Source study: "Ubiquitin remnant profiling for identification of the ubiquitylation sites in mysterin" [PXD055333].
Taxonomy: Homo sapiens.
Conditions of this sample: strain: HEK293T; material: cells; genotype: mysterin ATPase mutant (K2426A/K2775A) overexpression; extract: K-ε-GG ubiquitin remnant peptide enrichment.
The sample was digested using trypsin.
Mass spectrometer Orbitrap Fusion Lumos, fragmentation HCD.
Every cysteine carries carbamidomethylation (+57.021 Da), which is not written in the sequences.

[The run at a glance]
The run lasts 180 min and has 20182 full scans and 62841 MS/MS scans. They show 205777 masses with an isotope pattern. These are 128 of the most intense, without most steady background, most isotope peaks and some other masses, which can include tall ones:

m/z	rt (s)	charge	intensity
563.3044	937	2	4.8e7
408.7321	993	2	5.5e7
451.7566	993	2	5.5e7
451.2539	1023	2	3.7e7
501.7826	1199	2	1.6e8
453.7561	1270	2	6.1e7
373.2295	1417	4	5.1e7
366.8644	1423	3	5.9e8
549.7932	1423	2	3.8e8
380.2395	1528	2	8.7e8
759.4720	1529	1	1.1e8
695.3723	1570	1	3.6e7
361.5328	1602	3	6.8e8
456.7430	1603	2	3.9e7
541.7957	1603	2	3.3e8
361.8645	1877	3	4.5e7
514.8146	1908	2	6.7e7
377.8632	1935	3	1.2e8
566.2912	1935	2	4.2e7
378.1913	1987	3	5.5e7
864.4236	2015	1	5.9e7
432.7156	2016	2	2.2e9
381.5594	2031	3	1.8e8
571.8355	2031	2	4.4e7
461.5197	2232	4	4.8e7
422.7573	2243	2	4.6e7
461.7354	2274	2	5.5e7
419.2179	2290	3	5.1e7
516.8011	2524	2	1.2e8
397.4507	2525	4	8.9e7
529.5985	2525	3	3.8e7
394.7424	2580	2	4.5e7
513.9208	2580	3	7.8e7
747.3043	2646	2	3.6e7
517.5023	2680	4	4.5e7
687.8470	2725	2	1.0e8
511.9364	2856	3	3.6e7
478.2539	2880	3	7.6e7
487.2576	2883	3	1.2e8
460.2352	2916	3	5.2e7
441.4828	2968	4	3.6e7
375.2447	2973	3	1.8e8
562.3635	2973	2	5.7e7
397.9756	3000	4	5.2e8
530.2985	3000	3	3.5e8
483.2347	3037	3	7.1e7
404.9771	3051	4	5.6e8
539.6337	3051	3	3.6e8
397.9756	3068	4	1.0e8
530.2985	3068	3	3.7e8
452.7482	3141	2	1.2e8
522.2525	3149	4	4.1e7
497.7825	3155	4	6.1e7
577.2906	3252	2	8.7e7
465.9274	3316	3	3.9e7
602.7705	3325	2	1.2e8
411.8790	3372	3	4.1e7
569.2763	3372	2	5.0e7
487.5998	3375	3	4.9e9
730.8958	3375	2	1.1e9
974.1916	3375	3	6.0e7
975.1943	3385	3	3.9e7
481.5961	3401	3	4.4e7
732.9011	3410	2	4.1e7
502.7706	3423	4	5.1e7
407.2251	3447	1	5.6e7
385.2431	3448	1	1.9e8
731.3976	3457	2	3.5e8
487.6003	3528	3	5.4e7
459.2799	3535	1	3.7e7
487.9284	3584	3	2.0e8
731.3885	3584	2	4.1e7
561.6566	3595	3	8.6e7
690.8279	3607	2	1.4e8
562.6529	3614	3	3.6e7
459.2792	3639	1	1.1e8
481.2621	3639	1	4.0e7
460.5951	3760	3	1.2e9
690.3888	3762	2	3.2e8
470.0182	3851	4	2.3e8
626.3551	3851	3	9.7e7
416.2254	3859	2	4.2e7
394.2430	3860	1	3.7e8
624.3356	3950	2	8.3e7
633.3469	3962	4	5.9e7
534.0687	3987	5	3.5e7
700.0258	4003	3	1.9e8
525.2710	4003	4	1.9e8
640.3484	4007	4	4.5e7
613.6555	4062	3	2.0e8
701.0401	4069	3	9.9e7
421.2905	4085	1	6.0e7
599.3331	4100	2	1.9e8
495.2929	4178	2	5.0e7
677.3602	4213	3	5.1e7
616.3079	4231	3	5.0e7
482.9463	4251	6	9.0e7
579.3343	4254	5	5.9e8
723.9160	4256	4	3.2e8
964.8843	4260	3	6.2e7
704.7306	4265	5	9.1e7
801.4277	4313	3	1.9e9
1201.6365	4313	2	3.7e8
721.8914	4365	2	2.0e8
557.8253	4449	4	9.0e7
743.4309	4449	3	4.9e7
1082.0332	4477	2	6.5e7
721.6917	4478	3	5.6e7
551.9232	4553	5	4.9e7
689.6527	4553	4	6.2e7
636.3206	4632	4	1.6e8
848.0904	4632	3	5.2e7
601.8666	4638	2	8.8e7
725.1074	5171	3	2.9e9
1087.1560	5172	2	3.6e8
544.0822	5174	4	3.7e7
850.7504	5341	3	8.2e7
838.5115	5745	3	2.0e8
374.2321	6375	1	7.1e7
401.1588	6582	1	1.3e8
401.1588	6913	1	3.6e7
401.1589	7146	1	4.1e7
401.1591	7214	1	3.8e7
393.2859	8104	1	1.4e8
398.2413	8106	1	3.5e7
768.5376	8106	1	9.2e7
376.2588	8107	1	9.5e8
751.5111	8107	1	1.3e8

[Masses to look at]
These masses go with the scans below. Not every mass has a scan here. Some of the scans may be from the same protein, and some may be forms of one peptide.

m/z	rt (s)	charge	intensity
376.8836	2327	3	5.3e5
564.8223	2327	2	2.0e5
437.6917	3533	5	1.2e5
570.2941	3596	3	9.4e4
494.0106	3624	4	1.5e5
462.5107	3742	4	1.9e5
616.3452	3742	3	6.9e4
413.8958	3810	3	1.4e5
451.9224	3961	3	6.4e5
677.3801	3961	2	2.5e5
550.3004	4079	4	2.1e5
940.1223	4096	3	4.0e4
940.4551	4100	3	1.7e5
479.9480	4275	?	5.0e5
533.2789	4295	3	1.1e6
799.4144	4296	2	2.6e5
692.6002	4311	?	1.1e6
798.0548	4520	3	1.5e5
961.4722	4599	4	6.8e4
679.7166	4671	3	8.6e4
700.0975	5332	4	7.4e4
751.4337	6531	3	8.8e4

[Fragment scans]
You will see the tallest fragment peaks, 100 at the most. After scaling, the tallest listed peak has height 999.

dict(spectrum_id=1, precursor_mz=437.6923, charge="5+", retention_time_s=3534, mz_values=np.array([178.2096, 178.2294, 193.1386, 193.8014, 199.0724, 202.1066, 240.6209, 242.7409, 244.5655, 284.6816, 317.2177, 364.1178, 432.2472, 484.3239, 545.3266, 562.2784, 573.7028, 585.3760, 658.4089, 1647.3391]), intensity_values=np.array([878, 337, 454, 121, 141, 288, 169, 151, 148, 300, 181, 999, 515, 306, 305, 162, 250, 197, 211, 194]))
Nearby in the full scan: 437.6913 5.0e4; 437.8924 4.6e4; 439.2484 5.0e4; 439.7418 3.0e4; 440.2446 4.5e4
ID: unknown

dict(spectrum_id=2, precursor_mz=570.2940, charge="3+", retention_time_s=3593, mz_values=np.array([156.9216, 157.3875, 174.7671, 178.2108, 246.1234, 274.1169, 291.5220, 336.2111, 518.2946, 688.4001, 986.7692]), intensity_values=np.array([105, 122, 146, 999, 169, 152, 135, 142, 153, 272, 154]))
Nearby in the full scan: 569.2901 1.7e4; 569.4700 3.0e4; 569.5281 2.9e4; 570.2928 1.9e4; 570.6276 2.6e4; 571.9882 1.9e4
ID: SWLQQSYQAVK[+114.0429]EK
Confidence in the match: good
Source protein: BSD domain-containing protein 1 (BSDC1, Q9NW68)
Fragment ions:
518.2946: y3+ +K[+114.0429]EK
688.4001: y5+ +AV
274.1169: b2+ +SW
246.1234: a2+

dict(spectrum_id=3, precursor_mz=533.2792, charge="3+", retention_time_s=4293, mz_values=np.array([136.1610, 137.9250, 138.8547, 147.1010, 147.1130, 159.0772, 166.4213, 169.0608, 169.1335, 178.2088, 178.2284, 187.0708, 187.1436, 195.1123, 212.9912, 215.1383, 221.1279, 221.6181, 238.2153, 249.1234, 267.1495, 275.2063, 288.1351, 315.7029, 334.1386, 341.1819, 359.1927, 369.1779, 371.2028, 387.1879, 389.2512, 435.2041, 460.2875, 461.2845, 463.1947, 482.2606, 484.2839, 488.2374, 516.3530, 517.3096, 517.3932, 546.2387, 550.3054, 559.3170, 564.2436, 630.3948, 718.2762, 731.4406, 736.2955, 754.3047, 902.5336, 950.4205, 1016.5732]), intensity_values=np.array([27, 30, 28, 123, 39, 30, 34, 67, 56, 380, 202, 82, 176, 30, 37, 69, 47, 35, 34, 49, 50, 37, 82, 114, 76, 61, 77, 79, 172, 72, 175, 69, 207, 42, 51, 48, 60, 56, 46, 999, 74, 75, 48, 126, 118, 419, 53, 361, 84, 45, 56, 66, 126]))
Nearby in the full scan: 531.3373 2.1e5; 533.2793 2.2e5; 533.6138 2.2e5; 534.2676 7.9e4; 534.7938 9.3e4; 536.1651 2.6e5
ID: EGFFTN[+0.9840]GLTLGAK[+114.0429]K
Confidence in the match: good
Source protein: Isoform IIb of Profilin-2 (PFN2, P35080-2) (or a close relative)
Fragment ions:
147.1130: y1+ +K
389.2512: y2+ +K[+114.0429]
460.2875: y3+ +A
517.3096: y4+ +G
630.3948: y5+ +L
315.7029: y5++
731.4406: y6+ +T
1016.5732: y9+ +N[+0.9840]GL
559.3170: y10++ +T
187.0708: b2+ +EG
334.1386: b3+ +F
754.3047: b7+
550.3054: y10-H2O++
169.0608: b2-H2O+
463.1947: b4-H2O+
564.2436: b5-H2O+
736.2955: b7-H2O+
950.4205: b9-H2O+
159.0772: a2+
187.1436: int(LT-CO)
215.1383: int(LT)
221.1279: int(FT-CO)
249.1234: int(FT)
371.2028: int(GAK[+114.0429])
387.1879: int(TN[+0.9840]GL)

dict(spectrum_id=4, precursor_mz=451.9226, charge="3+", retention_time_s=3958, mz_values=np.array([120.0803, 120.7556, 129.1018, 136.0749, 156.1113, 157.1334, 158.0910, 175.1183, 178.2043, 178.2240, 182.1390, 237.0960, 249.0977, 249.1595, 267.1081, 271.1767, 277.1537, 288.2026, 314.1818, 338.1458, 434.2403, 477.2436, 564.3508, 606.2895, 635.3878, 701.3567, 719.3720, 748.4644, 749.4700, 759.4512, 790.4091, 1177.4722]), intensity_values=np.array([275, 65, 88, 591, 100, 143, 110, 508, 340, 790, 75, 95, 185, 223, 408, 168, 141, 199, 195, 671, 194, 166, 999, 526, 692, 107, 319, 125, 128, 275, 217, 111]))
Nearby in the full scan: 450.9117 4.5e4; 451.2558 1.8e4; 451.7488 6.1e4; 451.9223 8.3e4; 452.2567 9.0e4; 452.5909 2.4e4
ID: K[+114.0429]AYELALYLR
Confidence in the match: firm
Source protein: Isoform IIb of Profilin-2 (PFN2, P35080-2)
Fragment ions:
175.1183: y1+ +R
288.2026: y2+ +L
564.3508: y4+ +LY
635.3878: y5+ +A
748.4644: y6+ +L
314.1818: b2+ +K[+114.0429]A
477.2436: b3+ +Y
606.2895: b4+ +E
719.3720: b5+ +L
790.4091: b6+ +A
158.0910: y1-NH3+
271.1767: y2-NH3+
434.2403: y3-NH3+
701.3567: b5-H2O+
249.1595: int(LY-CO)
277.1537: int(LY)
136.0749: imm Y

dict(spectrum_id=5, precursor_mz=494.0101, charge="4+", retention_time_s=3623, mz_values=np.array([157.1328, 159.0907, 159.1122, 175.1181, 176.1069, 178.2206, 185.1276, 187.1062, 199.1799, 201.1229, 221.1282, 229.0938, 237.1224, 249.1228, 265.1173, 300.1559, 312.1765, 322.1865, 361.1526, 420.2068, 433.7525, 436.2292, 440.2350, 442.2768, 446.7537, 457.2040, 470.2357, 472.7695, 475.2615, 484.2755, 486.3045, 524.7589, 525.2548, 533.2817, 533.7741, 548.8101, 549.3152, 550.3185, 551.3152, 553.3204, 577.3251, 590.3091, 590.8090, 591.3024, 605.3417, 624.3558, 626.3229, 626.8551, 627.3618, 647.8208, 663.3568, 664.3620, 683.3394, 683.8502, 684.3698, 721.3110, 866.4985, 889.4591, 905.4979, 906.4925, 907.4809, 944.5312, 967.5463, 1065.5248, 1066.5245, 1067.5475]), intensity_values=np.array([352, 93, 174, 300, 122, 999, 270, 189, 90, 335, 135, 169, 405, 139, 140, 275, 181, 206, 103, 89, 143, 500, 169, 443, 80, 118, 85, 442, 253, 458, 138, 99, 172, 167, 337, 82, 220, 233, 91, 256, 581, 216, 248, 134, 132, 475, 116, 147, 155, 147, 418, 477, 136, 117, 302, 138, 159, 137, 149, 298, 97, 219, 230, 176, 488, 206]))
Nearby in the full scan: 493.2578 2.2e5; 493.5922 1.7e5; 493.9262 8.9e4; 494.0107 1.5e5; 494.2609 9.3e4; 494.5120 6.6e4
ID: TYNNLDVSVTK[+114.0429]ALQHR
Confidence in the match: firm
Source protein: 5'-AMP-activated protein kinase subunit gamma-1 (PRKAG1, P54619)
Fragment ions:
175.1181: y1+ +R
312.1765: y2+ +H
440.2350: y3+ +Q
553.3204: y4+ +L
624.3558: y5+ +A
866.4985: y6+ +K[+114.0429]
433.7525: y6++
967.5463: y7+ +T
484.2755: y7++
577.3251: y9++ +SV
626.8551: y10++ +V
684.3698: y11++ +D
265.1173: b2+ +TY
721.3110: b6+
475.2615: y7-H2O++
361.1526: b3-H2O+
237.1224: a2+
457.2040: int(NNLD)
627.3618: y10++ isotope

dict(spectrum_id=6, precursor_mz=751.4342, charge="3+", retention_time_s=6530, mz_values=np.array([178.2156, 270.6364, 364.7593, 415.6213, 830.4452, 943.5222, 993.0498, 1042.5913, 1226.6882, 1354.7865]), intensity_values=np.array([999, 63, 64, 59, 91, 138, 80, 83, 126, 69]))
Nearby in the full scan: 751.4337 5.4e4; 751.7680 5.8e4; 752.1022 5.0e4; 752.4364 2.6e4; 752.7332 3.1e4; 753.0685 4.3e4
ID: GIVSLSDILQALVLTGGEKK[+114.0429]P
Confidence in the match: tentative
Other possibilities: GIVSLSDILQALVLTGGEK[+114.0429]KP [tentative]
The peaks do not settle the modification site.
Source protein: 5'-AMP-activated protein kinase subunit gamma-1 (PRKAG1, P54619)
Fragment ions (top candidate):
830.4452: y7+
943.5222: y8+ +L
1042.5913: y9+ +V
1226.6882: y11+ +AL
1354.7865: y12+ +Q

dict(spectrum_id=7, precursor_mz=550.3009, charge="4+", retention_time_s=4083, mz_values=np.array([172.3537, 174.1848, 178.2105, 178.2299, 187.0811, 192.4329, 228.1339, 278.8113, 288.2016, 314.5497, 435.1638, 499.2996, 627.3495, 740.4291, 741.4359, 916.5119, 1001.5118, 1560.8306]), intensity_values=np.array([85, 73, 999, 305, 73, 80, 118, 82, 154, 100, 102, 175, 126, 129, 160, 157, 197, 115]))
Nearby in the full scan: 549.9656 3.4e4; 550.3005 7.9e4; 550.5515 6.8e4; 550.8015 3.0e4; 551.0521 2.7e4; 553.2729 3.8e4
ID: KLQEQLMGAVVMEK[+114.0429]PNIR
Confidence in the match: good
Source protein: Vacuolar protein sorting-associated protein 4A (VPS4A, Q9UN37)
Fragment ions:
288.2016: y2+ +IR
499.2996: y4+ +PN
741.4359: y5+ +K[+114.0429]
1001.5118: y7+ +ME
627.3495: b5+
740.4291: b6+ +L
228.1339: int(GAV)

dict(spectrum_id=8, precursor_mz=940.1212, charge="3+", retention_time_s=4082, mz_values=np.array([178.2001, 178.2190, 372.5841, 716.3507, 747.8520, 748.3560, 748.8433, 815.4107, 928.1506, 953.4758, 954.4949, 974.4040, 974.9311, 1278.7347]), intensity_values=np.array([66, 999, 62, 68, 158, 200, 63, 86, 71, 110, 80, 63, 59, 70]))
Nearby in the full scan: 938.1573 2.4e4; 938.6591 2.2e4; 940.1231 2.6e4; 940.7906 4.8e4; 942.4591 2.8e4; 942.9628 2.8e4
ID: AK[+114.0429]AAEMVPDLPSPPM[+15.9949]EAPAPASNPSGR
Confidence in the match: tentative
Source protein: TOM1-like protein 2 (TOM1L2, Q6ZVM7), if the peptide is right
Fragment ions:
953.4758: y10+
747.8520: y15++
716.3507: b6+
815.4107: b7+ +V
748.3560: y15++ isotope

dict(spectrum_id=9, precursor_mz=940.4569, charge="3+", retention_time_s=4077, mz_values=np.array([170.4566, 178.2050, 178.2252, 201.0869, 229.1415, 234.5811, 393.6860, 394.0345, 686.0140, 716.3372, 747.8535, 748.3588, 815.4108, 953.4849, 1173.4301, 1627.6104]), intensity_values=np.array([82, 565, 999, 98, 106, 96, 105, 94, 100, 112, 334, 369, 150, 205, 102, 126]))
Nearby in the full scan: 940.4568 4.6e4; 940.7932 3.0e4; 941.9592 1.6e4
ID: AK[+114.0429]AAEMVPDLPSPPM[+15.9949]EAPAPASNPSGR at M+1
Confidence in the match: tentative
Source protein: TOM1-like protein 2 (TOM1L2, Q6ZVM7), if the peptide is right
Fragment ions:
953.4849: y10+
747.8535: y15++
716.3372: b6+
815.4108: b7+ +V
748.3588: y15++ isotope

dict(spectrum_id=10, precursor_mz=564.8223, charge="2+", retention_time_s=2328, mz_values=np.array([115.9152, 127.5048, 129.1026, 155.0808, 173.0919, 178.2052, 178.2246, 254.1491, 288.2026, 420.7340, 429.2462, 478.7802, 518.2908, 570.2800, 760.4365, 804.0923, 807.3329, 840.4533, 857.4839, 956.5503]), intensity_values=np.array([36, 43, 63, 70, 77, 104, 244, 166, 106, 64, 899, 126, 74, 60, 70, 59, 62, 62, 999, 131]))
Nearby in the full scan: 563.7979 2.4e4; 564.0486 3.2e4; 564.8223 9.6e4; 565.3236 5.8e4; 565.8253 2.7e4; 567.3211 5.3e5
ID: ATVPK[+114.0429]TEIR
Confidence in the match: firm
Source protein: Small ribosomal subunit protein eS24 (RPS24, P62847)
Fragment ions:
288.2026: y2+ +IR
518.2908: y4+ +TE
760.4365: y5+ +K[+114.0429]
857.4839: y6+ +P
429.2462: y6++
956.5503: y7+ +V
478.7802: y7++
173.0919: b2+ +AT
840.4533: y6-NH3+
420.7340: y6-NH3++
155.0808: b2-H2O+
254.1491: b3-H2O+

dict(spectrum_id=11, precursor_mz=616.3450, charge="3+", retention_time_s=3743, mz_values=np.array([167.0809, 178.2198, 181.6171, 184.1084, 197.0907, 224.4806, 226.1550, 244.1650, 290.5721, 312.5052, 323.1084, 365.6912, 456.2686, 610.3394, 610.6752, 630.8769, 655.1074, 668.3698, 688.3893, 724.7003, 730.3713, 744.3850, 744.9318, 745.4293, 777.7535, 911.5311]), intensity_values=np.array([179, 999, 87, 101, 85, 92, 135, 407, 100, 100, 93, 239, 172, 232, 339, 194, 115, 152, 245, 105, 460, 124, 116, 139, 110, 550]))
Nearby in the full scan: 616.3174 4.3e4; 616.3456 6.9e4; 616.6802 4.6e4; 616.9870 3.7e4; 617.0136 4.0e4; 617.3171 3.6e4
ID: QMVIDVLHPGK[+114.0429]ATVPK
Confidence in the match: good
Source protein: Small ribosomal subunit protein eS24 (RPS24, P62847)
Fragment ions:
244.1650: y2+ +PK
911.5311: y8+
456.2686: y8++
630.8769: y11++ +VLH
688.3893: y12++ +D
744.9318: y13++ +I
226.1550: y2-H2O+
744.3850: b13-NH3++
610.3394: precursor-H2O+++
610.6752: precursor-NH3+++
668.3698: int(PGK[+114.0429]ATV)
745.4293: y13++ isotope

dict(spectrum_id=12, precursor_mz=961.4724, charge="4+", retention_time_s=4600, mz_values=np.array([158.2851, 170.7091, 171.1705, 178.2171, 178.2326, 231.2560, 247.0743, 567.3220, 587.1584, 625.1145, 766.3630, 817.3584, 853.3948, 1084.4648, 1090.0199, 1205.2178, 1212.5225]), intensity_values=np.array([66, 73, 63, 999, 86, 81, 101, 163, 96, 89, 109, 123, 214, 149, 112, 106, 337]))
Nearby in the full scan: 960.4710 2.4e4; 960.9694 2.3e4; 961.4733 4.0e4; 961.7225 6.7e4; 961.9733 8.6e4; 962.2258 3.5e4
ID: DMAGASGGVAAPLPQK[+114.0429]VPPTTAVEATVGACASSSTQSTR
Confidence in the match: tentative
Source protein: Low-density lipoprotein receptor-related protein 12 (LRP12, Q9Y561), if the peptide is right
Fragment ions:
766.3630: y7+
853.3948: y8+ +S
1084.4648: y10+ +CA
1212.5225: y12+ +GA
1090.0199: y22++
247.0743: b2+ +DM
817.3584: b10+
567.3220: int(PQK[+114.0429]V)

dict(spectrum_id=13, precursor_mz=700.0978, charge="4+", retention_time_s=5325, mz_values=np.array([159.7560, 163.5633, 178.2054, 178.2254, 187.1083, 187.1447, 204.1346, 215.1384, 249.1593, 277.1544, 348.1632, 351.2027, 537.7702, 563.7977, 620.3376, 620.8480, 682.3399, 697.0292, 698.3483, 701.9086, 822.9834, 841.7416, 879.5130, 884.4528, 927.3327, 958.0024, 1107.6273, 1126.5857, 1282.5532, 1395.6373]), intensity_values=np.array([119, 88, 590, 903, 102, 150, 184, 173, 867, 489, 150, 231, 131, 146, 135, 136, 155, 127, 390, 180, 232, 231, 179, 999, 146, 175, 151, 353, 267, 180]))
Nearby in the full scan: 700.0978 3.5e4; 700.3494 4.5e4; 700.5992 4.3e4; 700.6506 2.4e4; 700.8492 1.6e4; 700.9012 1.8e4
ID: IYVASVHQDLSDDDIK[+114.0429]SVFEAFGK
Confidence in the match: good
Source protein: Poly(U)-binding-splicing factor PUF60 (PUF60, Q9UHX1)
Fragment ions:
204.1346: y2+ +GK
351.2027: y3+ +F
698.3483: y6+ +FEA
884.4528: y8+ +SV
620.3376: y10++ +IK[+114.0429]
277.1544: b2+ +IY
1126.5857: b10+
563.7977: b10++
187.1083: y2-NH3+
249.1593: a2+

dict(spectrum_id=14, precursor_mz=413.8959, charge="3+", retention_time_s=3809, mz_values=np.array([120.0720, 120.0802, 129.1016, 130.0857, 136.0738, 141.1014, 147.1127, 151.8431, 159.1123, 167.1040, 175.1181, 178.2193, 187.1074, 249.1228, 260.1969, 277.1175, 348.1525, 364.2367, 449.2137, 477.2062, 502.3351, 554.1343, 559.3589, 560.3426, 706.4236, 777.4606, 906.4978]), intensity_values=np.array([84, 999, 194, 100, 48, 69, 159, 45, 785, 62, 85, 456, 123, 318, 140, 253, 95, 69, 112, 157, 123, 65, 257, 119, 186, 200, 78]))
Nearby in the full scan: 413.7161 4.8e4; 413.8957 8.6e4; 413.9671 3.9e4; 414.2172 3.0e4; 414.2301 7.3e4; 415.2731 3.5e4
ID: SVFEAFGK[+114.0429]IK
Confidence in the match: firm
Source protein: Poly(U)-binding-splicing factor PUF60 (PUF60, Q9UHX1)
Fragment ions:
147.1127: y1+ +K
260.1969: y2+ +I
502.3351: y3+ +K[+114.0429]
559.3589: y4+ +G
706.4236: y5+ +F
777.4606: y6+ +A
906.4978: y7+ +E
187.1074: b2+ +SV
129.1016: y1-H2O+
130.0857: y1-NH3+
159.1123: a2+
249.1228: int(FE-CO)
277.1175: int(FE)
348.1525: int(FEA)
120.0802: imm F

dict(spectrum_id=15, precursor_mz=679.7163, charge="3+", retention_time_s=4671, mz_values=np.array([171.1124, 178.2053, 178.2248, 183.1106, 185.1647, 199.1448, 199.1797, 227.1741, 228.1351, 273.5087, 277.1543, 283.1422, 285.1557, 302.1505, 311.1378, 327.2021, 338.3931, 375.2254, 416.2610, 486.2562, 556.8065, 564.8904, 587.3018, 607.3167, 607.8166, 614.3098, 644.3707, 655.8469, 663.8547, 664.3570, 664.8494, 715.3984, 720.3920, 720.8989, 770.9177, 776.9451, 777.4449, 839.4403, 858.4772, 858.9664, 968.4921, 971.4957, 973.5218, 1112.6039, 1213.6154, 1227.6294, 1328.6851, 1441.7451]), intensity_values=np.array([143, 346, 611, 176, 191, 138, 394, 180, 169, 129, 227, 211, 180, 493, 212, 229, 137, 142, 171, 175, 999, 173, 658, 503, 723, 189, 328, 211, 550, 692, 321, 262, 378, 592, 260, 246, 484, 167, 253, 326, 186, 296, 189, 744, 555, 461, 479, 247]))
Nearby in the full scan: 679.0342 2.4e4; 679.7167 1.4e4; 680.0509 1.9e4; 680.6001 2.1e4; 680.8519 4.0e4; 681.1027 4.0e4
ID: LGVQVVITDPEK[+114.0429]LDQIR
Confidence in the match: firm
Source protein: T-complex protein 1 subunit alpha (TCP1, P17987)
Fragment ions:
416.2610: y3+ +QIR
644.3707: y5+ +LD
1112.6039: y8+ +PEK[+114.0429]
556.8065: y8++
1227.6294: y9+ +D
1328.6851: y10+ +T
770.9177: y12++ +VI
171.1124: b2+ +LG
285.1557: int(GVQ)
327.2021: int(VQV)
Likely also present: ATFYLLIGNANAAKPDLDK [z=3] - y3+ 375.2254, y5+ 587.3018, y6+ 715.3984, y12+ 1213.6154

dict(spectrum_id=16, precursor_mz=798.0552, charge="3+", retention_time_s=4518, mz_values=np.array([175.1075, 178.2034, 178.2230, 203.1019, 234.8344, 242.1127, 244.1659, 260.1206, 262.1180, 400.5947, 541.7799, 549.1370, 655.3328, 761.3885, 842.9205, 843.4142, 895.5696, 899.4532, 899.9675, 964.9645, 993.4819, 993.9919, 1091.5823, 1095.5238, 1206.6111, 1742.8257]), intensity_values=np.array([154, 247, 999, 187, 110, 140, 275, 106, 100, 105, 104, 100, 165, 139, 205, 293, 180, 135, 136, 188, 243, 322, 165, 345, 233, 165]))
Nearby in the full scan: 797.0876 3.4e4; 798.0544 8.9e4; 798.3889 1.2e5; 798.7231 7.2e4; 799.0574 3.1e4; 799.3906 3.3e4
ID: TTGFGMIYDSLDYAK[+114.0429]KNEPK
Confidence in the match: tentative
Other possibilities: TTGFGMIYDSLDYAKK[+114.0429]NEPK [tentative]
The peaks do not settle the modification site.
Source protein: Small ribosomal subunit protein eS24 (RPS24, P62847)
Fragment ions (top candidate):
244.1659: y2+ +PK
1091.5823: y8+
1206.6111: y9+ +D
761.3885: y12++ +DSL
842.9205: y13++ +Y
899.4532: y14++ +I
964.9645: y15++ +M
993.4819: y16++ +G
1095.5238: y18++ +GF
203.1019: b2+ +TT
260.1206: b3+ +G
242.1127: b3-H2O+
175.1075: a2+
262.1180: int(GFG)
993.9919: y16++ isotope

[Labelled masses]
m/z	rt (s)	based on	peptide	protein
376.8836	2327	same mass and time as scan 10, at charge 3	ATVPK[+114.0429]TEIR	RPS24
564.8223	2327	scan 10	ATVPK[+114.0429]TEIR	RPS24
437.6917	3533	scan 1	unassigned	-
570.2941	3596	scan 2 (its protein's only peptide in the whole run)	SWLQQSYQAVK[+114.0429]EK	BSDC1 (rests on one peptide)
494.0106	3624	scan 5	TYNNLDVSVTK[+114.0429]ALQHR	PRKAG1
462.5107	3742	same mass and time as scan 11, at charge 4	QMVIDVLHPGK[+114.0429]ATVPK	RPS24
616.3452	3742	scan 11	QMVIDVLHPGK[+114.0429]ATVPK	RPS24
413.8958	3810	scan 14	SVFEAFGK[+114.0429]IK	PUF60
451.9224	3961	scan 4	K[+114.0429]AYELALYLR	PFN2
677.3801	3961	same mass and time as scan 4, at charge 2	K[+114.0429]AYELALYLR	PFN2
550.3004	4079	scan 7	KLQEQLMGAVVMEK[+114.0429]PNIR	VPS4A
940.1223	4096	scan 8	AK[+114.0429]AAEMVPDLPSPPM[+15.9949]EAPAPASNPSGR (uncertain)	TOM1L2, if the peptide is right
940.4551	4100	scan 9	AK[+114.0429]AAEMVPDLPSPPM[+15.9949]EAPAPASNPSGR at M+1 (uncertain)	TOM1L2, if the peptide is right
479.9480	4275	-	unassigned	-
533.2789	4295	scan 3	EGFFTN[+0.9840]GLTLGAK[+114.0429]K	PFN2 (or a close relative)
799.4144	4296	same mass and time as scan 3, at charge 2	EGFFTN[+0.9840]GLTLGAK[+114.0429]K	PFN2 (or a close relative)
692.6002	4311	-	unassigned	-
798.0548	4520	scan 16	TTGFGMIYDSLDYAK[+114.0429]KNEPK (site uncertain)	RPS24
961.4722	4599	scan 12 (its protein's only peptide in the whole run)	DMAGASGGVAAPLPQK[+114.0429]VPPTTAVEATVGACASSSTQSTR (uncertain)	LRP12, if the peptide is right (rests on one peptide)
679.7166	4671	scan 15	LGVQVVITDPEK[+114.0429]LDQIR	TCP1
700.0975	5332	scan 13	IYVASVHQDLSDDDIK[+114.0429]SVFEAFGK	PUF60
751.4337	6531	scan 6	GIVSLSDILQALVLTGGEKK[+114.0429]P (site uncertain)	PRKAG1

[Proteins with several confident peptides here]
- Scans 3 and 4: 2 peptides of Isoform IIb of Profilin-2 (PFN2, P35080-2). These scans cover residues 57-70 and 127-136 of its 140 residues. 1 of the peptides could also come from a close relative.
- Scans 5 and 6: 2 peptides of 5'-AMP-activated protein kinase subunit gamma-1 (PRKAG1, P54619). These scans cover residues 254-269 and 311-331 of its 331 residues.
- Scans 10, 11 and 16: 3 peptides of Small ribosomal subunit protein eS24 (RPS24, P62847). These scans cover residues 22-41 and 69-88 of its 133 residues.
- Scans 13 and 14: 2 peptides of Poly(U)-binding-splicing factor PUF60 (PUF60, Q9UHX1). These scans cover residues 228-253 of its 559 residues.